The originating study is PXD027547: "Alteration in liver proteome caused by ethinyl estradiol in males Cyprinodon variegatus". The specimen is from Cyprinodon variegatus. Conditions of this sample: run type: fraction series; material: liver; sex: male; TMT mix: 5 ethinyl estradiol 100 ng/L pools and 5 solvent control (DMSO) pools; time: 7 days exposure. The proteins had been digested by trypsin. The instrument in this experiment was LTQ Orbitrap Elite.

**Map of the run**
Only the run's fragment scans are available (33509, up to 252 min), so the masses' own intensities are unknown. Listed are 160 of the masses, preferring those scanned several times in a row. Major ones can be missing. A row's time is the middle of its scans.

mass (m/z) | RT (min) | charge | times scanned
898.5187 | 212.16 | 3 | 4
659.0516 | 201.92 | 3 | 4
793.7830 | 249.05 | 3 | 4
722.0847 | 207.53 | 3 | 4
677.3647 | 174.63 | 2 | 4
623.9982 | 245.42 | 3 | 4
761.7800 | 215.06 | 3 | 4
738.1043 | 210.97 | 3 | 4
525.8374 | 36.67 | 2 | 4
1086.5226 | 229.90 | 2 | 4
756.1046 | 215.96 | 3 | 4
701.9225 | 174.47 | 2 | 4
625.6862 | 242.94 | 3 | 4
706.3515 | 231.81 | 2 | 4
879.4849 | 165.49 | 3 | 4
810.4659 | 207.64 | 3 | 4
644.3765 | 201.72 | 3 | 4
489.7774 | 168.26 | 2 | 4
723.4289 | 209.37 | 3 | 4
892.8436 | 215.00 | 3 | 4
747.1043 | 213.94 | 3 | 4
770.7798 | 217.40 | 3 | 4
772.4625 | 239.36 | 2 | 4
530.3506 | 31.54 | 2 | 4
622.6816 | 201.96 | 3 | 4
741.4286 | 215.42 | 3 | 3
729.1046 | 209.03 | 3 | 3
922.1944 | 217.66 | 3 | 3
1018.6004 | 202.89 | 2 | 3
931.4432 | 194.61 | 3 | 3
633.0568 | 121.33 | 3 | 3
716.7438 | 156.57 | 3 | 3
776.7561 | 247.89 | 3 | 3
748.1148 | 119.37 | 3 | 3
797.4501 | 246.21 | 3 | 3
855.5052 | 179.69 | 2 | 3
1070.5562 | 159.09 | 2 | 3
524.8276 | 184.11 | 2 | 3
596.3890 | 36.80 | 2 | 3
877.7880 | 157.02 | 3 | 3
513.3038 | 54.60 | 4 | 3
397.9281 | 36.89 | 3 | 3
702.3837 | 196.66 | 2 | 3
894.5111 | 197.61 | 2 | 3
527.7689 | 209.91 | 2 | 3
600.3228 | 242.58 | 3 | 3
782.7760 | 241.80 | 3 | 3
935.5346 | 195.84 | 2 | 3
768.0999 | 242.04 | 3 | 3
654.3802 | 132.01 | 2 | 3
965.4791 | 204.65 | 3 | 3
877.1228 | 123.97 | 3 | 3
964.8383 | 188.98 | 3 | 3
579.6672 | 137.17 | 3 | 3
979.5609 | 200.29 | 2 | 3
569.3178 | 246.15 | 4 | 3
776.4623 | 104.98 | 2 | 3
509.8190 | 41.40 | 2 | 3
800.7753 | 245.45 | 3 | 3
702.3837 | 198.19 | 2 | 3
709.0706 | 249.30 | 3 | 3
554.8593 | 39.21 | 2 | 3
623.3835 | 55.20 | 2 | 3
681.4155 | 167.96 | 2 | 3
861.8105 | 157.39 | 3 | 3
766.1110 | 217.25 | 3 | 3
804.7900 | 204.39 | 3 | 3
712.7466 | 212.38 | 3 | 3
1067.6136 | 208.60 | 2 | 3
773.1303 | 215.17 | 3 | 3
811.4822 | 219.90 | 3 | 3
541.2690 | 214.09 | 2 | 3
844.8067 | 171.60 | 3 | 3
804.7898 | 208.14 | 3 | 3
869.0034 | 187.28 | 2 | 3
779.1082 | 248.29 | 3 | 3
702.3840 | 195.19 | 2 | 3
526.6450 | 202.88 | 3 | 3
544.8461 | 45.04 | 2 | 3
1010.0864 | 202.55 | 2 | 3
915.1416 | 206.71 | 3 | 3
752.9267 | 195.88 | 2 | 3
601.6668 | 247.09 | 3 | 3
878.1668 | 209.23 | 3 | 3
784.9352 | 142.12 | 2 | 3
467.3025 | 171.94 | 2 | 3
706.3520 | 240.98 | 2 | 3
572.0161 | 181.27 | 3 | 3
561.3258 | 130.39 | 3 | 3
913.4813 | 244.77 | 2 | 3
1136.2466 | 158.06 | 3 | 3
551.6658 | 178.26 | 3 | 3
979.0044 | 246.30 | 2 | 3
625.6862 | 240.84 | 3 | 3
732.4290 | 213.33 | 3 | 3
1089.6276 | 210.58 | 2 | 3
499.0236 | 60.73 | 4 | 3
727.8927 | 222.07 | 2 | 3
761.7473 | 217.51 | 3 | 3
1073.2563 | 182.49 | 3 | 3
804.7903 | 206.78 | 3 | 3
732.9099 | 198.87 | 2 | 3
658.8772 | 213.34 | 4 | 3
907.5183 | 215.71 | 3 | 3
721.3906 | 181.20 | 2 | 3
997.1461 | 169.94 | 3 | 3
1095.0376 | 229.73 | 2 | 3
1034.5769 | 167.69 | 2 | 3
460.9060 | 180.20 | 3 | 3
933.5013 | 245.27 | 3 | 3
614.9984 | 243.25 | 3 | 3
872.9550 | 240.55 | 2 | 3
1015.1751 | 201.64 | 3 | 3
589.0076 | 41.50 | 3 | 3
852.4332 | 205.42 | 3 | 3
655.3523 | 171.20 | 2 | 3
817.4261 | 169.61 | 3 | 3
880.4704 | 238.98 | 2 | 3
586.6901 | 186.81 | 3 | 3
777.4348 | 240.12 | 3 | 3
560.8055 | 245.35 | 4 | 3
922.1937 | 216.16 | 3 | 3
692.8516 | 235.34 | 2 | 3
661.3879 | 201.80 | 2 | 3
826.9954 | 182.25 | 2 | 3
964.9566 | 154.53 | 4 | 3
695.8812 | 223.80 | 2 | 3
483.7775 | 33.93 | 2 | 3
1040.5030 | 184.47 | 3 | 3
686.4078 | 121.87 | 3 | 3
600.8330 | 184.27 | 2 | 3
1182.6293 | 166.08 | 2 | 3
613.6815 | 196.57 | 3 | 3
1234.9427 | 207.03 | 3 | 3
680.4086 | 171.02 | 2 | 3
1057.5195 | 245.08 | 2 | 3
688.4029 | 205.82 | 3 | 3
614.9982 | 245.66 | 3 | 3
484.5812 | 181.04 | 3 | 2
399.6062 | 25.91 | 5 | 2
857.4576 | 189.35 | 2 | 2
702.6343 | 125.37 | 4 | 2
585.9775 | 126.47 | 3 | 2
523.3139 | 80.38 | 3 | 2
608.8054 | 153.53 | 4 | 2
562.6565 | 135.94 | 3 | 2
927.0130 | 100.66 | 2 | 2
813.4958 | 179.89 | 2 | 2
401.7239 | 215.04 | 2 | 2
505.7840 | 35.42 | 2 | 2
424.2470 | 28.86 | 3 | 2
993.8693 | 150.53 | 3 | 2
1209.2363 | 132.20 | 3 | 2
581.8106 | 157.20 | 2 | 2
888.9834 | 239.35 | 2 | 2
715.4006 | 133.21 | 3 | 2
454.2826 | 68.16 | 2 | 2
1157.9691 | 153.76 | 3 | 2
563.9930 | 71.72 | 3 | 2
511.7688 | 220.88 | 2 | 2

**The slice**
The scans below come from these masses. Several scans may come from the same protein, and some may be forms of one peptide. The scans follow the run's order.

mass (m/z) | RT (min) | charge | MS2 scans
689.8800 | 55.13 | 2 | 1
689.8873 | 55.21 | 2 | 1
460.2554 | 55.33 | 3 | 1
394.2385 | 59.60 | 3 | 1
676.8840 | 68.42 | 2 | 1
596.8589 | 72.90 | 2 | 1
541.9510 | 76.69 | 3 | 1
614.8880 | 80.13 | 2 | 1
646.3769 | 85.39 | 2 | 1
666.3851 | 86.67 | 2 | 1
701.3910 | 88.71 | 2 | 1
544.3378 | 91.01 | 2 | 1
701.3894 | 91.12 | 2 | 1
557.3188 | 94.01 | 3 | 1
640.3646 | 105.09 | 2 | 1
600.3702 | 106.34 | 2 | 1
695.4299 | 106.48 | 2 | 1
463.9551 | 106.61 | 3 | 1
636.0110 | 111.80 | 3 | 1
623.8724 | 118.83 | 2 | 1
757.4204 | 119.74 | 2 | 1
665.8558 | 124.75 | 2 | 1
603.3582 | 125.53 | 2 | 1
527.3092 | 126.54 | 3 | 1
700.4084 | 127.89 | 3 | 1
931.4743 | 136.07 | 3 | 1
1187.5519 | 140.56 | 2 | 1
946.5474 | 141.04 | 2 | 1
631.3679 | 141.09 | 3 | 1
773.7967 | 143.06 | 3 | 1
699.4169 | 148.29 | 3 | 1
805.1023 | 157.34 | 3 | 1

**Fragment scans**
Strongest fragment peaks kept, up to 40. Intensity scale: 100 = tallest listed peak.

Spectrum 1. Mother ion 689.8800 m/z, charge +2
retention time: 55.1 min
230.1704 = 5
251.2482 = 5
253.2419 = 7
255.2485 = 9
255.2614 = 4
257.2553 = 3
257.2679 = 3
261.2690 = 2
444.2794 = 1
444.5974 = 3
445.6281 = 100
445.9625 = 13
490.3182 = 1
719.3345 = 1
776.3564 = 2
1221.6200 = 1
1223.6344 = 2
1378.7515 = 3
What each peak is:
m/z 490.32: y2
m/z 719.33: b5
m/z 776.36: b6
m/z 1378.75: precursor
m/z 230.17: whole tag
Possible sequences:
- [+229.1629]-GSNAC[+57.0215]GINK[+229.1629] - 0.90
From: Cathepsin F (A0A3Q2DEW6)

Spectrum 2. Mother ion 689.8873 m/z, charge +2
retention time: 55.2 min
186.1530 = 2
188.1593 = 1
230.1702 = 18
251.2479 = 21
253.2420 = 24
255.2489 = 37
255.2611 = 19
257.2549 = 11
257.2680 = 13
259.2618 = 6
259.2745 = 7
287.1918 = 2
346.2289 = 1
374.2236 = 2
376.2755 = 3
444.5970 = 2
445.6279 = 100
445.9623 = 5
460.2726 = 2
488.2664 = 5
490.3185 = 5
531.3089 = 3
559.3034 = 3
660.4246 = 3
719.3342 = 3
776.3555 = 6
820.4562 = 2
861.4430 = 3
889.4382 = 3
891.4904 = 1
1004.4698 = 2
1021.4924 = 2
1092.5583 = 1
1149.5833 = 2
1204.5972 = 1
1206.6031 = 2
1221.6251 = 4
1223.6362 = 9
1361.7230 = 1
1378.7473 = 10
Same precursor as scan 1 and at about the same time. The peaks in common include scan 1's b5, b6 and y2.
What each peak is:
m/z 376.28: y1
m/z 490.32: y2
m/z 660.42: y4
m/z 820.46: y5
m/z 891.49: y6
m/z 1092.56: y8
m/z 287.19: b1
m/z 374.22: b2
m/z 488.27: b3
m/z 559.30: b4
m/z 719.33: b5
m/z 776.36: b6
m/z 889.44: b7
m/z 346.23: a2
m/z 460.27: a3
m/z 531.31: a4
m/z 861.44: a7
m/z 1378.75: precursor
m/z 230.17: whole tag
Possible sequences:
- [+229.1629]-GSNAC[+57.0215]GINK[+229.1629] - 0.90
From: Cathepsin F (A0A3Q2DEW6)

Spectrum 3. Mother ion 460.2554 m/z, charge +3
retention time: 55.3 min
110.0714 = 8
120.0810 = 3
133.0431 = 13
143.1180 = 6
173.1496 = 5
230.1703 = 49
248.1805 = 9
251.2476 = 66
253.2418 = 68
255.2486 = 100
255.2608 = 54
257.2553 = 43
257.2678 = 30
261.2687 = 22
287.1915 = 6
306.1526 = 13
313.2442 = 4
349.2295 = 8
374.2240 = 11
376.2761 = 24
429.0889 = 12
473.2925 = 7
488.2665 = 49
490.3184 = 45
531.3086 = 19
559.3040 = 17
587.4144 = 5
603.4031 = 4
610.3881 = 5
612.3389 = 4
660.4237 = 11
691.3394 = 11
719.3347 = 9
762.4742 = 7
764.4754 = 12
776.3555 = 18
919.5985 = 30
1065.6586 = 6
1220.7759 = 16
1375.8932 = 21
Same neutral mass as scan 1, at another charge and at about the same time. The peaks in common include that scan's b5, b6 and y2.
What each peak is:
m/z 376.28: y1
m/z 490.32: y2
m/z 603.40: y3
m/z 660.42: y4
m/z 287.19: b1
m/z 374.22: b2
m/z 488.27: b3
m/z 559.30: b4
m/z 719.33: b5
m/z 776.36: b6
m/z 473.29: y2-NH3
m/z 531.31: a4
m/z 691.34: a5
m/z 133.04: imm(C(cam))
m/z 230.17: whole tag
Possible sequences:
- [+229.1629]-GSNAC[+57.0215]GINK[+229.1629] - 0.99
From: Cathepsin F (A0A3Q2DEW6)

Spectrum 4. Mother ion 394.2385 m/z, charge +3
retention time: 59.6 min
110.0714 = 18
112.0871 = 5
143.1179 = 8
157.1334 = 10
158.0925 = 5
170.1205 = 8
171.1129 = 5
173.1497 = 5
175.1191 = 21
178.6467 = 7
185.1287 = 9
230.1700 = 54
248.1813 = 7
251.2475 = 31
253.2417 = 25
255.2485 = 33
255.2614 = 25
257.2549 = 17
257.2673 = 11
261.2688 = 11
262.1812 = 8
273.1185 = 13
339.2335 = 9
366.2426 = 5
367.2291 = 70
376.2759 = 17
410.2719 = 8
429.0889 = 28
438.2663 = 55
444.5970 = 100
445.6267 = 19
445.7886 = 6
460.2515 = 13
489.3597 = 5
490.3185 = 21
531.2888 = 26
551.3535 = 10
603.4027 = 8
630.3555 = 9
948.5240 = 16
What each peak is:
m/z 175.12: y1
m/z 460.25: y4
m/z 531.29: y5
m/z 630.36: y6
m/z 367.23: b1
m/z 438.27: b2
m/z 551.35: b3
m/z 158.09: y1-NH3
m/z 273.12: y2-NH3
m/z 339.23: a1
m/z 410.27: a2
m/z 110.07: imm(H)
m/z 112.09: imm(R-NH3)
m/z 230.17: whole tag
Possible sequences:
- [+229.1629]-HALVAGIDR - 0.99
From: 60S ribosomal protein L27 (A0A3Q2D2Q8)

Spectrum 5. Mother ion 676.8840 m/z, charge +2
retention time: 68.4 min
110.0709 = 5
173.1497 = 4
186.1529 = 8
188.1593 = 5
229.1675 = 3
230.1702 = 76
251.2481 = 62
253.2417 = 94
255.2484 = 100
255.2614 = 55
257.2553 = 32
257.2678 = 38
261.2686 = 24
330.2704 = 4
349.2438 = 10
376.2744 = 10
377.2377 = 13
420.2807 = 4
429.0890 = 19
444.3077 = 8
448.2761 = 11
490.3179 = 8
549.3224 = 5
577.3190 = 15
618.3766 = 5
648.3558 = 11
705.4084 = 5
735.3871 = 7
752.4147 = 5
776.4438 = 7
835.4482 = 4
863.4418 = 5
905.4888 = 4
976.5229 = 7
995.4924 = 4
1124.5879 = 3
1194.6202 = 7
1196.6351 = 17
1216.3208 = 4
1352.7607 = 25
What each peak is:
m/z 376.27: y1
m/z 490.32: y2
m/z 618.38: y3
m/z 705.41: y4
m/z 776.44: y5
m/z 905.49: y6
m/z 976.52: y7
m/z 377.24: b1
m/z 448.28: b2
m/z 577.32: b3
m/z 648.36: b4
m/z 735.39: b5
m/z 863.44: b6
m/z 349.24: a1
m/z 420.28: a2
m/z 549.32: a3
m/z 835.45: a6
m/z 1352.76: precursor
m/z 230.17: whole tag
Possible sequences:
- [+229.1629]-FAEASQNK[+229.1629] - 0.99
From: Delta(24)-sterol reductase (A0A3Q2E8B8)

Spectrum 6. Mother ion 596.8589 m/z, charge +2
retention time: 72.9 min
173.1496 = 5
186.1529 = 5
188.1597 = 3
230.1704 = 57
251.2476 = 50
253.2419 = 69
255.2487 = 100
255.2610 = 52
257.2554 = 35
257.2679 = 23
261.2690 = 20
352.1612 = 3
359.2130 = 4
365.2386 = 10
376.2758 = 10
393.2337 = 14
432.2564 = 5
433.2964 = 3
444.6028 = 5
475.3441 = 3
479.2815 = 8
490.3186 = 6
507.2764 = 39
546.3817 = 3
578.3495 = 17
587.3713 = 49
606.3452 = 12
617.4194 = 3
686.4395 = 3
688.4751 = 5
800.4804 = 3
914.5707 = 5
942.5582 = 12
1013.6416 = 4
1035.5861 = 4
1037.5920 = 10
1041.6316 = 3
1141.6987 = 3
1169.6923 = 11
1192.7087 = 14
What each peak is:
m/z 376.28: y1
m/z 433.30: y2
m/z 490.32: y3
m/z 587.37: y4
m/z 686.44: y5
m/z 800.48: y6
m/z 393.23: b1
m/z 507.28: b2
m/z 606.35: b3
m/z 365.24: a1
m/z 479.28: a2
m/z 578.35: a3
m/z 1192.71: precursor
m/z 230.17: whole tag
Possible sequences:
- [+229.1629]-YNVPGGK[+229.1629] - 0.99
From: Farnesyl pyrophosphate synthase (A0A3Q2DIQ9)

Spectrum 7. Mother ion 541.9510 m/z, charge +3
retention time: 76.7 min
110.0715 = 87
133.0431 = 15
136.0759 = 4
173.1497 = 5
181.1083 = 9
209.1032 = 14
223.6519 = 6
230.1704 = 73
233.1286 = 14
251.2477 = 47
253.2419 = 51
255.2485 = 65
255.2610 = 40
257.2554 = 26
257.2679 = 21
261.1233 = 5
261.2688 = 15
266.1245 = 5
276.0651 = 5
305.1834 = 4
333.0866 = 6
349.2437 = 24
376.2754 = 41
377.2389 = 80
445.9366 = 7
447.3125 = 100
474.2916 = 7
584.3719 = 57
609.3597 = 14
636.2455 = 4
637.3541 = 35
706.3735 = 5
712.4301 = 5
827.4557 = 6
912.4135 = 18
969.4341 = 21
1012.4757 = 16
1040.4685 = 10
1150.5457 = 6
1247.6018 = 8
What each peak is:
m/z 376.28: y1
m/z 447.31: y2
m/z 584.37: y3
m/z 712.43: y5
m/z 827.46: y6
m/z 1150.55: y8
m/z 1247.60: y9
m/z 377.24: b1
m/z 474.29: b2
m/z 637.35: b3
m/z 912.41: b5
m/z 969.43: b6
m/z 1040.47: b7
m/z 349.24: a1
m/z 609.36: a3
m/z 1012.48: a7
m/z 181.11: internal AH-CO
m/z 209.10: internal AH
m/z 233.13: internal PY-CO
m/z 261.12: internal PY
m/z 266.12: internal GAH
m/z 276.07: internal C[+57.0215]D
m/z 333.09: internal C[+57.0215]DG
m/z 110.07: imm(H)
m/z 133.04: imm(C(cam))
m/z 136.08: imm(Y)
m/z 230.17: whole tag
Possible sequences:
- [+229.1629]-FPYC[+57.0215]DGAHAK[+229.1629] - 0.99
From: Zgc:110843 (A0A3Q2DCZ6)

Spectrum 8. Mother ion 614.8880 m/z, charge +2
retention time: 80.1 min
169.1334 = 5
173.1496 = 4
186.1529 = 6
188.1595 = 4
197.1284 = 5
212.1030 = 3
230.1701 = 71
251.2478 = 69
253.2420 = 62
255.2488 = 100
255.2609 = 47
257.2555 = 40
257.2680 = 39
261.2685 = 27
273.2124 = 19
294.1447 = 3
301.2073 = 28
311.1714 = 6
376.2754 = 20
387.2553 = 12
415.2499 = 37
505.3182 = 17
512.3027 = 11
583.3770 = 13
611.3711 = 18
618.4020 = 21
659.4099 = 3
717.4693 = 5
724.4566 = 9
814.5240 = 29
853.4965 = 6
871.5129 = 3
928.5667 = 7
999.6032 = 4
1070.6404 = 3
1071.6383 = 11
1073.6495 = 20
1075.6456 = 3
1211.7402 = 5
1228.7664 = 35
What each peak is:
m/z 376.28: y1
m/z 505.32: y2
m/z 618.40: y3
m/z 717.47: y4
m/z 814.52: y5
m/z 928.57: y6
m/z 301.21: b1
m/z 415.25: b2
m/z 512.30: b3
m/z 611.37: b4
m/z 724.46: b5
m/z 853.50: b6
m/z 273.21: a1
m/z 387.26: a2
m/z 583.38: a4
m/z 1228.77: precursor
m/z 311.17: internal NPV
m/z 230.17: whole tag
Possible sequences:
- [+229.1629]-ANPVLEK[+229.1629] - 0.99
From: Ribosomal protein L5 (RPL5, A0A3Q2CF63)

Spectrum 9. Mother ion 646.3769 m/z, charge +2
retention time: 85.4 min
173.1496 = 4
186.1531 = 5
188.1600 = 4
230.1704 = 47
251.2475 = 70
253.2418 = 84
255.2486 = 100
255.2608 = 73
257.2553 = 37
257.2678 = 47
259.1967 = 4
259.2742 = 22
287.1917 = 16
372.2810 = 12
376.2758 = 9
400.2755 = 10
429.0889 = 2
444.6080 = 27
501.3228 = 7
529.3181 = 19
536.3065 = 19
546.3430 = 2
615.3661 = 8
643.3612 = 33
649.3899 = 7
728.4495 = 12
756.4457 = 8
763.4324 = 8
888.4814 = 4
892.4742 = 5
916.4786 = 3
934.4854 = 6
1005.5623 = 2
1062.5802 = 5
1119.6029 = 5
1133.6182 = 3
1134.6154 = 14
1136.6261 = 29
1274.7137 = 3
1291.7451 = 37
What each peak is:
m/z 376.28: y1
m/z 536.31: y2
m/z 649.39: y3
m/z 763.43: y4
m/z 892.47: y5
m/z 1005.56: y6
m/z 287.19: b1
m/z 400.28: b2
m/z 529.32: b3
m/z 643.36: b4
m/z 756.45: b5
m/z 916.48: b6
m/z 259.20: a1
m/z 372.28: a2
m/z 501.32: a3
m/z 615.37: a4
m/z 728.45: a5
m/z 888.48: a6
m/z 1291.75: precursor
m/z 230.17: whole tag
Possible sequences:
- [+229.1629]-GLENIC[+57.0215]K[+229.1629] - 0.99
From: Delta(24)-sterol reductase (A0A3Q2E8B8)

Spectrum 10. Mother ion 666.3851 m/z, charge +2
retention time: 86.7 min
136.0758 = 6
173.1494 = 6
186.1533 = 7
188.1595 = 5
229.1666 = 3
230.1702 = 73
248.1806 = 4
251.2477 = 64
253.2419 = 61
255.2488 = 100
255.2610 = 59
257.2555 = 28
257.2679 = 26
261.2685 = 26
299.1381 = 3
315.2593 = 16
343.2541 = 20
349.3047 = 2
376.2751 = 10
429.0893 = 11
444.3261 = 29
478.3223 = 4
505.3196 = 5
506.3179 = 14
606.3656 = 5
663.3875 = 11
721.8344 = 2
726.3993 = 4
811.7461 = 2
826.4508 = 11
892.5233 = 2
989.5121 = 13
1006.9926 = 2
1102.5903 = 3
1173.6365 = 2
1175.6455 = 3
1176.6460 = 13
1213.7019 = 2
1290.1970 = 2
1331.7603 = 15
What each peak is:
m/z 376.28: y1
m/z 505.32: y2
m/z 606.37: y3
m/z 663.39: y4
m/z 826.45: y5
m/z 989.51: y6
m/z 343.25: b1
m/z 506.32: b2
m/z 726.40: b4
m/z 315.26: a1
m/z 478.32: a2
m/z 1331.76: precursor
m/z 136.08: imm(Y)
m/z 230.17: whole tag
Possible sequences:
- [+229.1629]-IYYGTEK[+229.1629] - 0.99
From: Protein-glutamine gamma-glutamyltransferase K (A0A3Q2DTV0)

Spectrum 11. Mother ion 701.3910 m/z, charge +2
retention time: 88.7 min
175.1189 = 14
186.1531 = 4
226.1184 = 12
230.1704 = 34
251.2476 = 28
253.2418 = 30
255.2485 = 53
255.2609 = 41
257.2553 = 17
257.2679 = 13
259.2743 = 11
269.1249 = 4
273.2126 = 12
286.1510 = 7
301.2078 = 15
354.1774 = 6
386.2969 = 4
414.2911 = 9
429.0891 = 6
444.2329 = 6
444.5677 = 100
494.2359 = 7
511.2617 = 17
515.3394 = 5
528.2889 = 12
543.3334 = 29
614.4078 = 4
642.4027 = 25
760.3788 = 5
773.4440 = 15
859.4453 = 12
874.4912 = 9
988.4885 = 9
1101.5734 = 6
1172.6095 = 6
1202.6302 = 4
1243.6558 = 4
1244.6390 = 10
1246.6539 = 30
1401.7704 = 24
What each peak is:
m/z 175.12: y1
m/z 528.29: y4
m/z 760.38: y6
m/z 859.45: y7
m/z 988.49: y8
m/z 1101.57: y9
m/z 301.21: b1
m/z 414.29: b2
m/z 543.33: b3
m/z 642.40: b4
m/z 773.44: b5
m/z 874.49: b6
m/z 286.15: y2-NH3
m/z 511.26: y4-NH3
m/z 273.21: a1
m/z 386.30: a2
m/z 515.34: a3
m/z 614.41: a4
m/z 1401.77: precursor
m/z 354.18: internal PQQ
m/z 230.17: whole tag
Possible sequences:
- [+229.1629]-ALEVMTPQQR - 0.99
From: Farnesyl pyrophosphate synthase (A0A3Q2DIQ9)

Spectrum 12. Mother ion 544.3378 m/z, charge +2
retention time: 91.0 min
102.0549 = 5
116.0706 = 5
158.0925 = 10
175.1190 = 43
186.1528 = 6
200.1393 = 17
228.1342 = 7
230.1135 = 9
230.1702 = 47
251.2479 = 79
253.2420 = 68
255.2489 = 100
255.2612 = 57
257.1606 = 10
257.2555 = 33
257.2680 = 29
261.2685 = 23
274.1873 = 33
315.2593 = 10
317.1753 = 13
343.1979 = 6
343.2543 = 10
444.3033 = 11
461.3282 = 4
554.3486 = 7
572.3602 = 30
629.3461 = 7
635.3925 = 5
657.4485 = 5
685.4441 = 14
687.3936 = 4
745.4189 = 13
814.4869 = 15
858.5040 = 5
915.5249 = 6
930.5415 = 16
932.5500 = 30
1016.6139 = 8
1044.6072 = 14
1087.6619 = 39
What each peak is:
m/z 175.12: y1
m/z 274.19: y2
m/z 745.42: y6
m/z 343.25: b1
m/z 444.30: b2
m/z 572.36: b3
m/z 685.44: b4
m/z 814.49: b5
m/z 158.09: y1-NH3
m/z 257.16: y2-NH3
m/z 554.35: b3-H2O
m/z 315.26: a1
m/z 657.45: a4
m/z 1087.66: precursor
m/z 343.20: internal TQL
m/z 102.05: imm(E)
m/z 230.17: whole tag
Possible sequences:
- [+229.1629]-LTQLEVR - 0.99
From: NADH dehydrogenase [ubiquinone] 1 beta subcomplex subunit 5, mitochondrial (A0A3Q2CLE3)

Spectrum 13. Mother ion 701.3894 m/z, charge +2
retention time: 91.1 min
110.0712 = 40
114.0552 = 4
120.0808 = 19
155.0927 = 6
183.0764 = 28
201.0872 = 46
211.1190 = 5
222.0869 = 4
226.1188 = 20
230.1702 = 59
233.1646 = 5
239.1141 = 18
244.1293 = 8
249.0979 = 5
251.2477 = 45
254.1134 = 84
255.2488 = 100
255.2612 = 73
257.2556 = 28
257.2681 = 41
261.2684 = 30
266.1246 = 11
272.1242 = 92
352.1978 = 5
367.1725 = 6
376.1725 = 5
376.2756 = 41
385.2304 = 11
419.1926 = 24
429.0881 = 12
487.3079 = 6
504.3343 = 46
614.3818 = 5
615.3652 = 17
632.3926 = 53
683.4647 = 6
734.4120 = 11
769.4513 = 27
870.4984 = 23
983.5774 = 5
What each peak is:
m/z 376.28: y1
m/z 504.33: y2
m/z 632.39: y3
m/z 769.45: y4
m/z 870.50: y5
m/z 983.58: y6
m/z 114.06: b1
m/z 201.09: b2
m/z 272.12: b3
m/z 419.19: b4
m/z 487.31: y2-NH3
m/z 614.38: y3-H2O
m/z 615.37: y3-NH3
m/z 183.08: b2-H2O
m/z 254.11: b3-H2O
m/z 244.13: a3
m/z 211.12: internal TH-CO
m/z 239.11: internal TH
m/z 266.12: internal HQ
m/z 352.20: internal LTH
m/z 367.17: internal THQ
m/z 110.07: imm(H)
m/z 120.08: imm(F)
m/z 230.17: whole tag
Possible sequences:
- [+42.0106]-ASAFLTHQQK[+229.1629] - 0.99
From: NADH dehydrogenase [ubiquinone] 1 beta subcomplex subunit 9 (A0A3Q2C9K6)

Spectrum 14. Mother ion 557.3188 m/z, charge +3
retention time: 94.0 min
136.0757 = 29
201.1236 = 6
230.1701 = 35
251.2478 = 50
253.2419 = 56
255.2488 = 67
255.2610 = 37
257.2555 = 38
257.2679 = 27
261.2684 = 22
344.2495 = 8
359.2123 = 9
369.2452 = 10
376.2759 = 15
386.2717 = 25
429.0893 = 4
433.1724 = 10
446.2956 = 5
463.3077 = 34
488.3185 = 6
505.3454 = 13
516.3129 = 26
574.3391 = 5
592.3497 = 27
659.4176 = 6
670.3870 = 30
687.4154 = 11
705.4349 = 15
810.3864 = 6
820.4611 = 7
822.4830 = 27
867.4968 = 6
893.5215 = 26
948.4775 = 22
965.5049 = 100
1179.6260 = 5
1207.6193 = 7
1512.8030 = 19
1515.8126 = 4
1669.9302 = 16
What each peak is:
m/z 376.28: y1
m/z 463.31: y2
m/z 592.35: y3
m/z 705.43: y4
m/z 820.46: y5
m/z 386.27: b1
m/z 687.42: b4
m/z 965.50: b6
m/z 574.34: y3-H2O
m/z 516.31: b2-NH3
m/z 670.39: b4-NH3
m/z 948.48: b6-NH3
m/z 505.35: a2
m/z 659.42: a4
m/z 1669.93: precursor
m/z 433.17: internal PGYD
m/z 136.08: imm(Y)
m/z 230.17: whole tag
Possible sequences:
- [+229.1629]-RFPGYDLESK[+229.1629] - 0.99
From: Ribosomal protein L5 (RPL5, A0A3Q2CF63)

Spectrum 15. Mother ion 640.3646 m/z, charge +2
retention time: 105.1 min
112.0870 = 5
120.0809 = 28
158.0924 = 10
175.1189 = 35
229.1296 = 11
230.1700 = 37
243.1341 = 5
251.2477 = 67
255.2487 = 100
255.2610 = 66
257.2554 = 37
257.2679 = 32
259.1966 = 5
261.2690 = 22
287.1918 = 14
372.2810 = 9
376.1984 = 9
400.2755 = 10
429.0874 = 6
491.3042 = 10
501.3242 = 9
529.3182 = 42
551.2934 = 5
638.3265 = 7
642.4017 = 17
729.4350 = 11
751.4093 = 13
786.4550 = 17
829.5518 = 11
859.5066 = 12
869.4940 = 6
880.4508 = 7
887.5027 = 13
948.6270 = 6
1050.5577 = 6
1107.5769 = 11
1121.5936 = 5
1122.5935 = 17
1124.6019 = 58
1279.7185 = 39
What each peak is:
m/z 175.12: y1
m/z 551.29: y5
m/z 638.33: y6
m/z 751.41: y7
m/z 880.45: y8
m/z 287.19: b1
m/z 400.28: b2
m/z 529.32: b3
m/z 642.40: b4
m/z 729.44: b5
m/z 786.46: b6
m/z 887.50: b7
m/z 158.09: y1-NH3
m/z 229.13: y2-NH3
m/z 376.20: y3-NH3
m/z 869.49: b7-H2O
m/z 259.20: a1
m/z 372.28: a2
m/z 501.32: a3
m/z 859.51: a7
m/z 1279.72: precursor
m/z 112.09: imm(R-NH3)
m/z 120.08: imm(F)
m/z 230.17: whole tag
Possible sequences:
- [+229.1629]-GLEISGTFAR - 0.99
From: AP complex subunit beta (A0A3Q2E595)

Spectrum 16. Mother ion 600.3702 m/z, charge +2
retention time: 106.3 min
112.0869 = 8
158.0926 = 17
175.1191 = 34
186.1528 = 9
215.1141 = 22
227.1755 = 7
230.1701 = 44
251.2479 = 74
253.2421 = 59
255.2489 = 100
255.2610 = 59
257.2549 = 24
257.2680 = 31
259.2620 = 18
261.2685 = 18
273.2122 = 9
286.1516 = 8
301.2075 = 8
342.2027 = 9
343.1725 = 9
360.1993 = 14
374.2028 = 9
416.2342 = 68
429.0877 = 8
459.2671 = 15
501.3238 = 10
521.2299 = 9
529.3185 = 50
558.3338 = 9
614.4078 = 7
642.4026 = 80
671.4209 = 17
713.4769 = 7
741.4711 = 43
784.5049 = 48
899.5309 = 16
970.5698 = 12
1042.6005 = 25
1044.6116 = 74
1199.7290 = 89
What each peak is:
m/z 175.12: y1
m/z 360.20: y4
m/z 459.27: y5
m/z 671.42: y7
m/z 784.50: y8
m/z 899.53: y9
m/z 301.21: b1
m/z 416.23: b2
m/z 529.32: b3
m/z 741.47: b5
m/z 158.09: y1-NH3
m/z 286.15: y3-NH3
m/z 343.17: y4-NH3
m/z 273.21: a1
m/z 501.32: a3
m/z 713.48: a5
m/z 1199.73: precursor
m/z 112.09: imm(R-NH3)
m/z 230.17: whole tag
Possible sequences:
- [+229.1629]-ADIVIVGGAR - 0.50
- [+229.1629]-ADIIVVGGAR - 0.25
The peaks leave doubt about the order of one residue pair.

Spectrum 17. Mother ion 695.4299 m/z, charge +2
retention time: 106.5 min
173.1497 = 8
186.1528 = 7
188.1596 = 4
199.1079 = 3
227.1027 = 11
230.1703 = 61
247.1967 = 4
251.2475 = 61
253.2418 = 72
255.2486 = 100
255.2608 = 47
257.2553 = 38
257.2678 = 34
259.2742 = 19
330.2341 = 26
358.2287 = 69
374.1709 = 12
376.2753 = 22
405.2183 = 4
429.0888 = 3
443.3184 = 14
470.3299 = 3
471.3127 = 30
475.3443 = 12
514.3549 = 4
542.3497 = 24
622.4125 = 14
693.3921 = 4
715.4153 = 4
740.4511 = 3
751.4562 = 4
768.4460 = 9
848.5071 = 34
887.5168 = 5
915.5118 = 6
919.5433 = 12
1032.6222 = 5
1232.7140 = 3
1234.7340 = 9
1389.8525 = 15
What each peak is:
m/z 376.28: y1
m/z 475.34: y2
m/z 622.41: y3
m/z 751.46: y4
m/z 848.51: y5
m/z 919.54: y6
m/z 1032.62: y7
m/z 358.23: b1
m/z 471.31: b2
m/z 542.35: b3
m/z 768.45: b5
m/z 915.51: b6
m/z 330.23: a1
m/z 443.32: a2
m/z 514.35: a3
m/z 740.45: a5
m/z 887.52: a6
m/z 1389.85: precursor
m/z 374.17: internal PEF
m/z 230.17: whole tag
Possible sequences:
- [+229.1629]-QIAPEFVK[+229.1629] - 0.99
From: Thioredoxin (A0A3Q2D297)

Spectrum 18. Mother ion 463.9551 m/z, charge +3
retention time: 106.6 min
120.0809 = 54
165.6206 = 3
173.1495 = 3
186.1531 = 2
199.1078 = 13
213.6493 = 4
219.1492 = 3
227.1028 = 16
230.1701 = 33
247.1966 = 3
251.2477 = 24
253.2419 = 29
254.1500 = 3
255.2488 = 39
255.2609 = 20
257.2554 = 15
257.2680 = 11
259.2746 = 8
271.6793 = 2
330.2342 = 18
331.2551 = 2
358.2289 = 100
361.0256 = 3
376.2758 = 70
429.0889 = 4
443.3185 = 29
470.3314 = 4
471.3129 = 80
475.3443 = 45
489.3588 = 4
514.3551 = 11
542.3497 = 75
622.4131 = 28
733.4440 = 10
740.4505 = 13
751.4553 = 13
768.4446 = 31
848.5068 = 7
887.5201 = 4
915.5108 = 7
The same neutral mass as scan 17, at another charge and at about the same time. The peaks in common include that scan's b3, b5, b6, y1, y2, y3, y4 and y5.
What each peak is:
m/z 376.28: y1
m/z 475.34: y2
m/z 622.41: y3
m/z 751.46: y4
m/z 848.51: y5
m/z 358.23: b1
m/z 471.31: b2
m/z 542.35: b3
m/z 768.44: b5
m/z 915.51: b6
m/z 733.44: y4-H2O
m/z 330.23: a1
m/z 443.32: a2
m/z 514.36: a3
m/z 740.45: a5
m/z 887.52: a6
m/z 199.11: internal PE-CO
m/z 227.10: internal PE
m/z 120.08: imm(F)
m/z 230.17: whole tag
Possible sequences:
- [+229.1629]-QIAPEFVK[+229.1629] - 0.99
From: Thioredoxin (A0A3Q2D297)

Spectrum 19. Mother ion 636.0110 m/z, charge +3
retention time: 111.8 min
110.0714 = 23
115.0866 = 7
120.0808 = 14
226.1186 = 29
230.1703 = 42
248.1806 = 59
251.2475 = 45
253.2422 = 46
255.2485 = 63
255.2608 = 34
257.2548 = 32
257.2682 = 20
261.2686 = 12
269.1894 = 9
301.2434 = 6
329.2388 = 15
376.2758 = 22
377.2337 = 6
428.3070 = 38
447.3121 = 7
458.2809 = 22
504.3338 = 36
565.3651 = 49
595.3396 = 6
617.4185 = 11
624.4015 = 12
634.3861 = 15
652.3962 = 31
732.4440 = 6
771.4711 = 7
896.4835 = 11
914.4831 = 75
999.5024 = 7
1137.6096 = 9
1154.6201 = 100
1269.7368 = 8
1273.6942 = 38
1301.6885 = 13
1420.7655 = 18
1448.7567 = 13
What each peak is:
m/z 376.28: y1
m/z 447.31: y2
m/z 504.33: y3
m/z 617.42: y4
m/z 732.44: y5
m/z 329.24: b1
m/z 428.31: b2
m/z 565.37: b3
m/z 652.40: b4
m/z 634.39: b4-H2O
m/z 896.48: b6-H2O
m/z 301.24: a1
m/z 624.40: a4
m/z 110.07: imm(H)
m/z 120.08: imm(F)
m/z 230.17: whole tag
Possible sequences:
- [+229.1629]-VVHSFDMEDIGAK[+229.1629] - 0.99
From: Zgc:110843 (A0A3Q2DCZ6)

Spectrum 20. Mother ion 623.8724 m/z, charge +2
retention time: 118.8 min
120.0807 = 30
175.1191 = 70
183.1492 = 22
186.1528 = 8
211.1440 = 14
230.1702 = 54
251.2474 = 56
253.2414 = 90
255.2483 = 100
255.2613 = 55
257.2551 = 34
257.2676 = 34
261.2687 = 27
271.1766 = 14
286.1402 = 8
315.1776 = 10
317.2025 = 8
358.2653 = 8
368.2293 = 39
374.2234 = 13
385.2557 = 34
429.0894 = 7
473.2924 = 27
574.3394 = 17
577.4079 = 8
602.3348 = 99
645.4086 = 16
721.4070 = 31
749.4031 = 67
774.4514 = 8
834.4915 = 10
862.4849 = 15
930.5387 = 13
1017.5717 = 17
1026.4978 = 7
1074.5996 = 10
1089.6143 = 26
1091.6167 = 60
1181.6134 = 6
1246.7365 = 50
What each peak is:
m/z 175.12: y1
m/z 385.26: y3
m/z 645.41: y5
m/z 774.45: y6
m/z 930.54: y8
m/z 317.20: b1
m/z 374.22: b2
m/z 473.29: b3
m/z 602.33: b4
m/z 749.40: b5
m/z 862.48: b6
m/z 271.18: y2-NH3
m/z 368.23: y3-NH3
m/z 574.34: a4
m/z 721.41: a5
m/z 834.49: a6
m/z 1246.74: precursor
m/z 286.14: internal GVE
m/z 120.08: imm(F)
m/z 230.17: whole tag
Possible sequences:
- [+229.1629]-SGVEFIPLR - 0.99
From: Delta(24)-sterol reductase (A0A3Q2E8B8)

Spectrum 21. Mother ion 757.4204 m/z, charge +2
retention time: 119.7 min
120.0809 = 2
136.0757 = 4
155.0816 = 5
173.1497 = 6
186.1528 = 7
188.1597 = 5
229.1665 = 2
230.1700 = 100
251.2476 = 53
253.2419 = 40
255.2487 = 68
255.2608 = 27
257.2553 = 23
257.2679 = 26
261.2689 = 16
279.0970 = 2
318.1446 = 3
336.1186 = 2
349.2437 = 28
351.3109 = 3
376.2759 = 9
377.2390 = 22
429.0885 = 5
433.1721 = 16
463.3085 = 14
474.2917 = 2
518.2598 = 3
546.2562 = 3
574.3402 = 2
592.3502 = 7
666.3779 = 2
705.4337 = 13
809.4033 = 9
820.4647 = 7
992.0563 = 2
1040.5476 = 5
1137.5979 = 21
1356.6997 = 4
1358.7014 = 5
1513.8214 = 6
Compared with scan 14, the neutral mass is about 156.11 Da lighter. Recurring here: scan 14's y1, y2, y3, y4 and y5. Moved by the same mass: that scan's b6 to 809.40 (b5 here).
What each peak is:
m/z 376.28: y1
m/z 463.31: y2
m/z 592.35: y3
m/z 705.43: y4
m/z 820.46: y5
m/z 1040.55: y7
m/z 1137.60: y8
m/z 377.24: b1
m/z 474.29: b2
m/z 809.40: b5
m/z 574.34: y3-H2O
m/z 349.24: a1
m/z 1513.82: precursor
m/z 318.14: internal PGY
m/z 336.12: internal GYD
m/z 433.17: internal PGYD
m/z 546.26: internal PGYDL
m/z 120.08: imm(F)
m/z 136.08: imm(Y)
m/z 230.17: whole tag
Possible sequences:
- [+229.1629]-FPGYDLESK[+229.1629] - 0.99
From: Ribosomal protein L5 (RPL5, A0A3Q2CF63)

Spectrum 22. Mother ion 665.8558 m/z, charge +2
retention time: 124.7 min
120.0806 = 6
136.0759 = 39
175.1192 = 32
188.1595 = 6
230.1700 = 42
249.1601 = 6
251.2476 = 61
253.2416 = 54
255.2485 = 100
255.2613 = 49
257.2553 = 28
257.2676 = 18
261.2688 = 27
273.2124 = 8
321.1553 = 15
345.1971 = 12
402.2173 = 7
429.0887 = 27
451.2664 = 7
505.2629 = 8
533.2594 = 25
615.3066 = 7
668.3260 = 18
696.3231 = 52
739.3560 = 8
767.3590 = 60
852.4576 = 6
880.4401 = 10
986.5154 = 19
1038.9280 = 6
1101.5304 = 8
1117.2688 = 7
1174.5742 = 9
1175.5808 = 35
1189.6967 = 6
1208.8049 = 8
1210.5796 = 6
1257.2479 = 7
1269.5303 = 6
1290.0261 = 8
What each peak is:
m/z 175.12: y1
m/z 451.27: y3
m/z 986.52: y8
m/z 345.20: b1
m/z 402.22: b2
m/z 533.26: b3
m/z 696.32: b4
m/z 767.36: b5
m/z 880.44: b6
m/z 321.16: y2-NH3
m/z 505.26: a3
m/z 668.33: a4
m/z 136.08: imm(Y)
m/z 230.17: whole tag
Possible sequences:
- [+229.1629]-DGMYAILYR - 0.99
From: Ig-like domain-containing protein (A0A3Q2E3X9)

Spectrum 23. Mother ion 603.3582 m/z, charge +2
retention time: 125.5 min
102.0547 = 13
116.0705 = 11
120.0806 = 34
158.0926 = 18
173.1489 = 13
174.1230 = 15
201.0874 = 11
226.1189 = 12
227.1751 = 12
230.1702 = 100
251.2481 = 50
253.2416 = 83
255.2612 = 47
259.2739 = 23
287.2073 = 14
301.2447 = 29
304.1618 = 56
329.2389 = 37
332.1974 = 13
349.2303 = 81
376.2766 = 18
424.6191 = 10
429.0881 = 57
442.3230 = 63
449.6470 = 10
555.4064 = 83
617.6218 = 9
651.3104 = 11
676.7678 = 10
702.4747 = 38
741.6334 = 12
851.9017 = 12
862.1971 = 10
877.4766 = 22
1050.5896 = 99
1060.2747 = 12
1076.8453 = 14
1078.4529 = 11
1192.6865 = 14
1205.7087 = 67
What each peak is:
m/z 304.16: y2
m/z 651.31: y5
m/z 877.48: y7
m/z 329.24: b1
m/z 442.32: b2
m/z 555.41: b3
m/z 702.47: b4
m/z 158.09: y1-NH3
m/z 301.24: a1
m/z 1205.71: precursor
m/z 332.20: internal LFA
m/z 102.05: imm(E)
m/z 120.08: imm(F)
m/z 230.17: whole tag
Possible sequences:
- [+229.1629]-VLLFAEER - 0.98
From: Cathepsin F (A0A3Q2DEW6)

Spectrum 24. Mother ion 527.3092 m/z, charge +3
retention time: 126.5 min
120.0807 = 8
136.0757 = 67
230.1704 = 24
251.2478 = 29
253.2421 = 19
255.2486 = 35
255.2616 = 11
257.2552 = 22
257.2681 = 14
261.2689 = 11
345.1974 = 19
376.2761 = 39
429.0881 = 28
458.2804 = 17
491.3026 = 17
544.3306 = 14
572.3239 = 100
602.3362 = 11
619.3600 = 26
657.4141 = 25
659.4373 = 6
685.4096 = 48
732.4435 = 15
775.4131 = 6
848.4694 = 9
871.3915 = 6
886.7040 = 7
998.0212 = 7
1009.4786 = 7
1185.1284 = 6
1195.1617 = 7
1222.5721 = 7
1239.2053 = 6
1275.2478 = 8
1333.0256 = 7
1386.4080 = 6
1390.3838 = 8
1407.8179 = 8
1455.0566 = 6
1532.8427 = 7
What each peak is:
m/z 376.28: y1
m/z 491.30: y2
m/z 619.36: y3
m/z 732.44: y4
m/z 345.20: b1
m/z 458.28: b2
m/z 572.32: b3
m/z 685.41: b4
m/z 848.47: b5
m/z 602.34: y3-NH3
m/z 544.33: a3
m/z 657.41: a4
m/z 136.08: imm(Y)
m/z 230.17: whole tag
Possible sequences:
- [+229.1629]-DLNLYLQDK[+229.1629] - 0.99
From: Eukaryotic translation elongation factor 1 epsilon 1 (A0A3Q2CDR3)

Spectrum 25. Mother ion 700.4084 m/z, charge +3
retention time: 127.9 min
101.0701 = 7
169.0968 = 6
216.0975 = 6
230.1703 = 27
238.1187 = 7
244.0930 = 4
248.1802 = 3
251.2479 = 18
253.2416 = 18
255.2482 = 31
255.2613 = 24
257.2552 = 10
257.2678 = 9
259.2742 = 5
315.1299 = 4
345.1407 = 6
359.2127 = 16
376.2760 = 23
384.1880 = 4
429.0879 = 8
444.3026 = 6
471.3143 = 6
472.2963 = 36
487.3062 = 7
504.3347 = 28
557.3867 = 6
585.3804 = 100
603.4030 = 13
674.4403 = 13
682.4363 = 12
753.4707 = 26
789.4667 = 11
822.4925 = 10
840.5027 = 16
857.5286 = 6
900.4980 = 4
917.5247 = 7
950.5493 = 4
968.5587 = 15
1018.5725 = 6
What each peak is:
m/z 376.28: y1
m/z 504.33: y2
m/z 603.40: y3
m/z 674.44: y4
m/z 789.47: y5
m/z 917.52: y6
m/z 1018.57: y7
m/z 359.21: b1
m/z 472.30: b2
m/z 585.38: b3
m/z 682.44: b4
m/z 753.47: b5
m/z 840.50: b6
m/z 968.56: b7
m/z 487.31: y2-NH3
m/z 900.50: y6-NH3
m/z 822.49: b6-H2O
m/z 950.55: b7-H2O
m/z 444.30: a2
m/z 557.39: a3
m/z 169.10: internal PA
m/z 216.10: internal SQ
m/z 244.09: internal QD
m/z 315.13: internal QDA
m/z 345.14: internal TQD
m/z 384.19: internal PASQ
m/z 101.07: imm(Q)
m/z 230.17: whole tag
Possible sequences:
- [+229.1629]-ELLPASQLTQDAVQK[+229.1629] - 0.99
From: Farnesyl pyrophosphate synthase (A0A3Q2DIQ9)

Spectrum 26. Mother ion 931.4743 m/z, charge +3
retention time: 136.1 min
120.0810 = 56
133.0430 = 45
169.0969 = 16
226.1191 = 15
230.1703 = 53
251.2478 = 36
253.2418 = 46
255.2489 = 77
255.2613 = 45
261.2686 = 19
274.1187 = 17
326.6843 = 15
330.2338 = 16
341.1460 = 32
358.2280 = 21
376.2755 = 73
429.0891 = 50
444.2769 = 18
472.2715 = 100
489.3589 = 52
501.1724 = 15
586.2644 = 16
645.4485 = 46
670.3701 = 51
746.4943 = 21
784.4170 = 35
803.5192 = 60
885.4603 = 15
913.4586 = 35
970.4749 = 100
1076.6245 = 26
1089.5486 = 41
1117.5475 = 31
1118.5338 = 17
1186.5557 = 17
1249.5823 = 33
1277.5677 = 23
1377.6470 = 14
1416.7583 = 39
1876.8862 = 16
What each peak is:
m/z 376.28: y1
m/z 489.36: y2
m/z 645.45: y4
m/z 746.49: y5
m/z 803.52: y6
m/z 1076.62: y8
m/z 1416.76: y12
m/z 358.23: b1
m/z 472.27: b2
m/z 670.37: b4
m/z 784.42: b5
m/z 913.46: b6
m/z 970.47: b7
m/z 1117.55: b8
m/z 1277.57: b9
m/z 330.23: a1
m/z 444.28: a2
m/z 885.46: a6
m/z 1089.55: a8
m/z 1249.58: a9
m/z 169.10: internal PA
m/z 226.12: internal PAG
m/z 341.15: internal PAGD
m/z 501.17: internal PAGDC[+57.0215]
m/z 120.08: imm(F)
m/z 133.04: imm(C(cam))
m/z 230.17: whole tag
Possible sequences:
- [+229.1629]-QNPTNEGFC[+57.0215]VPAGDC[+57.0215]LGTGVLK[+229.1629] - 0.99
From: Scavenger receptor class B, member 2a (A0A3Q2E7Y1)

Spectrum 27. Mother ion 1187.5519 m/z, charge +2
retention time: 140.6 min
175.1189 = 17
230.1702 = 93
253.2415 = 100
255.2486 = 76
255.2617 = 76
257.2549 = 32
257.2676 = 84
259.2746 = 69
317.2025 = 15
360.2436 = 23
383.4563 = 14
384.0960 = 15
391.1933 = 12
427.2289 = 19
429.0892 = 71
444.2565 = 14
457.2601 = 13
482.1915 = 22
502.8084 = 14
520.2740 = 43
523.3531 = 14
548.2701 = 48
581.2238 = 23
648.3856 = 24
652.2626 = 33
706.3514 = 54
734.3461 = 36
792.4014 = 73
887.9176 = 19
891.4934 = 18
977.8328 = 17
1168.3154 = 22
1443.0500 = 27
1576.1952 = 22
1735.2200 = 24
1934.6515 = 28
What each peak is:
m/z 175.12: y1
m/z 444.26: y4
m/z 792.40: y7
m/z 548.27: b3
m/z 734.35: b4
m/z 427.23: y4-NH3
m/z 360.24: a2
m/z 520.27: a3
m/z 706.35: a4
m/z 230.17: whole tag
Possible sequences:
- [+229.1629]-GTC[+57.0215]WPGESSYLDFSNPATR - 0.90
From: Glucosidase, alpha; neutral C (A0A3Q2FK16)

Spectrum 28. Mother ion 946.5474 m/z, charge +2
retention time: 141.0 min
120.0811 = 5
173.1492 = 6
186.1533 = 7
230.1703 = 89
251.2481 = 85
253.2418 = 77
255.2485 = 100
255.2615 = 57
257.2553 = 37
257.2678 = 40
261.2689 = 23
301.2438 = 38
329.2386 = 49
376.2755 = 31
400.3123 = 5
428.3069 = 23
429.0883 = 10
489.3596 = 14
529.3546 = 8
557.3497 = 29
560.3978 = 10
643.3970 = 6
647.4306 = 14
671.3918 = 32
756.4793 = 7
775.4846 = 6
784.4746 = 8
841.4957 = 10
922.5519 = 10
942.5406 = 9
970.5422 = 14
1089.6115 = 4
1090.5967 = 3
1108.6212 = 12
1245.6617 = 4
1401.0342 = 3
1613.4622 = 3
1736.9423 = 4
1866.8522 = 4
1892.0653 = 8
What each peak is:
m/z 376.28: y1
m/z 489.36: y2
m/z 560.40: y3
m/z 647.43: y4
m/z 775.48: y5
m/z 922.55: y6
m/z 1108.62: y8
m/z 329.24: b1
m/z 428.31: b2
m/z 557.35: b3
m/z 671.39: b4
m/z 784.47: b5
m/z 841.50: b6
m/z 970.54: b7
m/z 1245.66: b9
m/z 1090.60: y8-H2O
m/z 301.24: a1
m/z 400.31: a2
m/z 529.35: a3
m/z 643.40: a4
m/z 756.48: a5
m/z 942.54: a7
m/z 120.08: imm(F)
m/z 230.17: whole tag
Possible sequences:
- [+229.1629]-VVENLGEFQSALK[+229.1629] - 0.99
From: Thioredoxin (A0A3Q2D297)

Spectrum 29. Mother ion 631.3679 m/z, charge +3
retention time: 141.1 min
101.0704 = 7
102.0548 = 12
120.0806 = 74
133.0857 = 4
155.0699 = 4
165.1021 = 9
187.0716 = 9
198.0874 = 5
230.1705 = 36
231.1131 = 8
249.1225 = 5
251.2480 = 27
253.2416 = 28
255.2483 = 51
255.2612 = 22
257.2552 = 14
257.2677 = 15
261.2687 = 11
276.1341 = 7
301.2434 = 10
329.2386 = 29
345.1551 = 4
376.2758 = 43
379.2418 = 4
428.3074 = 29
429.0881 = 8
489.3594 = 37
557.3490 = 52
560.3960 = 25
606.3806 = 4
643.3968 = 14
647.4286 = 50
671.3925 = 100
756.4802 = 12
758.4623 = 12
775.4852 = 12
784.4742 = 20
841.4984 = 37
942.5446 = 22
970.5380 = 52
Same neutral mass as scan 28, at another charge and at about the same time. Shared peaks include scan 28's b5, b6, b7, y1, y2, y3, y4 and y5.
What each peak is:
m/z 376.28: y1
m/z 489.36: y2
m/z 560.40: y3
m/z 647.43: y4
m/z 775.49: y5
m/z 329.24: b1
m/z 428.31: b2
m/z 557.35: b3
m/z 671.39: b4
m/z 784.47: b5
m/z 841.50: b6
m/z 970.54: b7
m/z 758.46: y5-NH3
m/z 379.24: y5-H2O²⁺
m/z 301.24: a1
m/z 643.40: a4
m/z 756.48: a5
m/z 942.54: a7
m/z 187.07: internal GE
m/z 276.13: internal FQ
m/z 101.07: imm(Q)
m/z 102.05: imm(E)
m/z 120.08: imm(F)
m/z 230.17: whole tag
Possible sequences:
- [+229.1629]-VVENLGEFQSALK[+229.1629] - 0.99
From: Thioredoxin (A0A3Q2D297)

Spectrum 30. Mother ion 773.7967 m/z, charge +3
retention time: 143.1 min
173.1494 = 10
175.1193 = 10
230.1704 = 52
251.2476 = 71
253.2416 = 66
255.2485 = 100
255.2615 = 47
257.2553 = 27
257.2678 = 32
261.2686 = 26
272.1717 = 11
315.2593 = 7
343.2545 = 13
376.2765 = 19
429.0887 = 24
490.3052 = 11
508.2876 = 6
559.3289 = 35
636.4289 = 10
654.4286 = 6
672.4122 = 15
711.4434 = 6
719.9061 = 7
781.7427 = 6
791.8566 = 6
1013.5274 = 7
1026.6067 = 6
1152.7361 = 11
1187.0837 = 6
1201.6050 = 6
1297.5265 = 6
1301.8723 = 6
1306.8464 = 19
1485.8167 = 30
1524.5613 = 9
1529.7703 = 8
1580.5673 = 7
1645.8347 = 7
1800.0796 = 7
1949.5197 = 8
What each peak is:
m/z 376.28: y1
m/z 636.43: y3
m/z 1306.85: y7
m/z 711.44: y8²⁺
m/z 343.25: b1
m/z 559.33: b3
m/z 672.41: b4
m/z 1013.53: b7
m/z 1485.82: b9
m/z 315.26: a1
m/z 230.17: whole tag
Possible sequences:
- [+229.1629]-LSELPEN[+0.9840]K[+229.1629]DVVFLK[+229.1629] - 0.99
From: Thioredoxin (A0A3Q2D297)

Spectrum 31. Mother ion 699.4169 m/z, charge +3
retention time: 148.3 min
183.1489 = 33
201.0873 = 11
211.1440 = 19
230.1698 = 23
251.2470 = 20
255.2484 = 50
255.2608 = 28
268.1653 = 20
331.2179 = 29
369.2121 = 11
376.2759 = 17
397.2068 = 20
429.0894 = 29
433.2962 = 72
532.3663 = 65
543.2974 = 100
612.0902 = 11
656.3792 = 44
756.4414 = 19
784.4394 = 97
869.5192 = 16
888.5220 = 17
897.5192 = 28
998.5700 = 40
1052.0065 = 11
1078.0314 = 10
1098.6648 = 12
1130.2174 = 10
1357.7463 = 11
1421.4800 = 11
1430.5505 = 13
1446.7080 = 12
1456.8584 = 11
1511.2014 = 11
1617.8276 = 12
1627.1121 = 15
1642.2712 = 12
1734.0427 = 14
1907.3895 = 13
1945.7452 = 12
What each peak is:
m/z 376.28: y1
m/z 433.30: y2
m/z 532.37: y3
m/z 888.52: y7
m/z 1098.66: y9
m/z 331.22: b1
m/z 543.30: b3
m/z 656.38: b4
m/z 784.44: b5
m/z 897.52: b6
m/z 998.57: b7
m/z 756.44: a5
m/z 183.15: internal PL-CO
m/z 201.09: internal EA
m/z 211.14: internal PL
m/z 268.17: internal PLG
m/z 369.21: internal TPLG
m/z 397.21: internal PLGE
m/z 230.17: whole tag
Possible sequences:
- [+229.1629]-TPDLQITPLGEAVVGK[+229.1629] - 0.99
From: Protein-glutamine gamma-glutamyltransferase K (A0A3Q2DTV0)

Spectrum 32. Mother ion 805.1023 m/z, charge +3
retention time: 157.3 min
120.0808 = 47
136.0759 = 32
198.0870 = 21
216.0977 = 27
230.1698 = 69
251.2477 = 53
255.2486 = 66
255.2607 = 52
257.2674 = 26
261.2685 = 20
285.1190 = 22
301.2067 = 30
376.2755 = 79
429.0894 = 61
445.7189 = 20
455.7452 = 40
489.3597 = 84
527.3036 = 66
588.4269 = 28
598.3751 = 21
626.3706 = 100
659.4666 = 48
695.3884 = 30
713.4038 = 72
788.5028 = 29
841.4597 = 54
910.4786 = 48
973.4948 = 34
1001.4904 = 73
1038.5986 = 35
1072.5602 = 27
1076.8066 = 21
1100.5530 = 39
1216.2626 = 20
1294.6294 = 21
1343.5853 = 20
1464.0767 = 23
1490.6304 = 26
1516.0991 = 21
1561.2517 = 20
What each peak is:
m/z 376.28: y1
m/z 489.36: y2
m/z 588.43: y3
m/z 659.47: y4
m/z 788.50: y5
m/z 1038.60: y7
m/z 301.21: b1
m/z 527.30: b3
m/z 626.37: b4
m/z 713.40: b5
m/z 841.46: b6
m/z 1001.49: b7
m/z 1100.55: b8
m/z 695.39: b5-H2O
m/z 598.38: a4
m/z 973.49: a7
m/z 1072.56: a8
m/z 198.09: internal SQ-H2O
m/z 216.10: internal SQ
m/z 120.08: imm(F)
m/z 136.08: imm(Y)
m/z 230.17: whole tag
Possible sequences:
- [+229.1629]-APEVSQC[+57.0215]VFQSYEAVLK[+229.1629] - 0.99
From: AP complex subunit beta (A0A3Q2E595)

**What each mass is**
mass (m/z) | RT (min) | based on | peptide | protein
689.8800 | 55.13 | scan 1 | [+229.1629]-GSNAC[+57.0215]GINK[+229.1629] | Cathepsin F (A0A3Q2DEW6)
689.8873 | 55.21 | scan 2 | [+229.1629]-GSNAC[+57.0215]GINK[+229.1629] | Cathepsin F (A0A3Q2DEW6)
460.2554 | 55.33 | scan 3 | [+229.1629]-GSNAC[+57.0215]GINK[+229.1629] | Cathepsin F (A0A3Q2DEW6)
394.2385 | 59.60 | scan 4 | [+229.1629]-HALVAGIDR | 60S ribosomal protein L27 (A0A3Q2D2Q8)
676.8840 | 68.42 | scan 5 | [+229.1629]-FAEASQNK[+229.1629] | Delta(24)-sterol reductase (A0A3Q2E8B8)
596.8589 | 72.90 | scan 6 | [+229.1629]-YNVPGGK[+229.1629] | Farnesyl pyrophosphate synthase (A0A3Q2DIQ9)
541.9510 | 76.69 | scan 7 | [+229.1629]-FPYC[+57.0215]DGAHAK[+229.1629] | Zgc:110843 (A0A3Q2DCZ6)
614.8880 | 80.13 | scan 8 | [+229.1629]-ANPVLEK[+229.1629] | RPL5
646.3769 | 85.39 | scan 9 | [+229.1629]-GLENIC[+57.0215]K[+229.1629] | Delta(24)-sterol reductase (A0A3Q2E8B8)
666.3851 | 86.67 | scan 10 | [+229.1629]-IYYGTEK[+229.1629] | Protein-glutamine gamma-glutamyltransferase K (A0A3Q2DTV0)
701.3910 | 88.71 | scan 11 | [+229.1629]-ALEVMTPQQR | Farnesyl pyrophosphate synthase (A0A3Q2DIQ9)
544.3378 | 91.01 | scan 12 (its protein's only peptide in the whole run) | [+229.1629]-LTQLEVR | NADH dehydrogenase [ubiquinone] 1 beta subcomplex subunit 5, mitochondrial (A0A3Q2CLE3) (rests on one peptide)
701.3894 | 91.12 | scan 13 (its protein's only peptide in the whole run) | [+42.0106]-ASAFLTHQQK[+229.1629] | NADH dehydrogenase [ubiquinone] 1 beta subcomplex subunit 9 (A0A3Q2C9K6) (rests on one peptide)
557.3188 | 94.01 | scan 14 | [+229.1629]-RFPGYDLESK[+229.1629] | RPL5
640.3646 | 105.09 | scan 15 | [+229.1629]-GLEISGTFAR | AP complex subunit beta (A0A3Q2E595)
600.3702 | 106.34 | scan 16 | [+229.1629]-ADIVIVGGAR (only a guess) | -
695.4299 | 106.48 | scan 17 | [+229.1629]-QIAPEFVK[+229.1629] | Thioredoxin (A0A3Q2D297)
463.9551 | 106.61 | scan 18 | [+229.1629]-QIAPEFVK[+229.1629] | Thioredoxin (A0A3Q2D297)
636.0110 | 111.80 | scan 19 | [+229.1629]-VVHSFDMEDIGAK[+229.1629] | Zgc:110843 (A0A3Q2DCZ6)
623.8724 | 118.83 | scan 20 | [+229.1629]-SGVEFIPLR | Delta(24)-sterol reductase (A0A3Q2E8B8)
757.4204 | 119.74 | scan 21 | [+229.1629]-FPGYDLESK[+229.1629] | RPL5
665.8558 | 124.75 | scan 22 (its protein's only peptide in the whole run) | [+229.1629]-DGMYAILYR | Ig-like domain-containing protein (A0A3Q2E3X9) (rests on one peptide)
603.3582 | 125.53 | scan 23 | [+229.1629]-VLLFAEER | Cathepsin F (A0A3Q2DEW6)
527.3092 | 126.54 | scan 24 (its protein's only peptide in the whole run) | [+229.1629]-DLNLYLQDK[+229.1629] | Eukaryotic translation elongation factor 1 epsilon 1 (A0A3Q2CDR3) (rests on one peptide)
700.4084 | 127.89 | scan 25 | [+229.1629]-ELLPASQLTQDAVQK[+229.1629] | Farnesyl pyrophosphate synthase (A0A3Q2DIQ9)
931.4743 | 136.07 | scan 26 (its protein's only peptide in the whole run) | [+229.1629]-QNPTNEGFC[+57.0215]VPAGDC[+57.0215]LGTGVLK[+229.1629] | Scavenger receptor class B, member 2a (A0A3Q2E7Y1) (rests on one peptide)
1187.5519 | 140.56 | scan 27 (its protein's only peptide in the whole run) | [+229.1629]-GTC[+57.0215]WPGESSYLDFSNPATR | Glucosidase, alpha; neutral C (A0A3Q2FK16) (rests on one peptide)
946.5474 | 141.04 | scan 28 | [+229.1629]-VVENLGEFQSALK[+229.1629] | Thioredoxin (A0A3Q2D297)
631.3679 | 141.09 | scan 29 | [+229.1629]-VVENLGEFQSALK[+229.1629] | Thioredoxin (A0A3Q2D297)
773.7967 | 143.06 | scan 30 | [+229.1629]-LSELPEN[+0.9840]K[+229.1629]DVVFLK[+229.1629] | Thioredoxin (A0A3Q2D297)
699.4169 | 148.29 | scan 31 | [+229.1629]-TPDLQITPLGEAVVGK[+229.1629] | Protein-glutamine gamma-glutamyltransferase K (A0A3Q2DTV0)
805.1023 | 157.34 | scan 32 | [+229.1629]-APEVSQC[+57.0215]VFQSYEAVLK[+229.1629] | AP complex subunit beta (A0A3Q2E595)

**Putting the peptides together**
- Scans 1, 2, 3 and 23: 2 peptides of Cathepsin F (A0A3Q2DEW6). These scans cover residues 50-57 and 455-463 of its 471 residues.
- Scans 5, 9 and 20: 3 peptides of Delta(24)-sterol reductase (A0A3Q2E8B8). These scans cover residues 146-152, 154-161 and 216-224 of its 415 residues.
- Scans 6, 11 and 25: 3 peptides of Farnesyl pyrophosphate synthase (A0A3Q2DIQ9). These scans cover residues 65-71, 84-98 and 288-297 of its 367 residues.
- Scans 7 and 19: 2 peptides of Zgc:110843 (A0A3Q2DCZ6). These scans cover residues 58-70 and 82-91 of its 110 residues.
- Scans 8, 14 and 21: 3 peptides of Ribosomal protein L5 (RPL5, A0A3Q2CF63). These scans cover residues 151-160 and 221-227 of its 270 residues.
- Scans 10 and 31: 2 peptides of Protein-glutamine gamma-glutamyltransferase K (A0A3Q2DTV0). These scans cover residues 270-276 and 687-702 of its 786 residues.
- Scans 15 and 32: 2 peptides of AP complex subunit beta (A0A3Q2E595). These scans cover residues 770-779 and 968-984 of its 985 residues.
- Scans 17, 18, 28, 29 and 30: 3 peptides of Thioredoxin (A0A3Q2D297). These scans cover residues 4-16 and 37-58 of its 107 residues.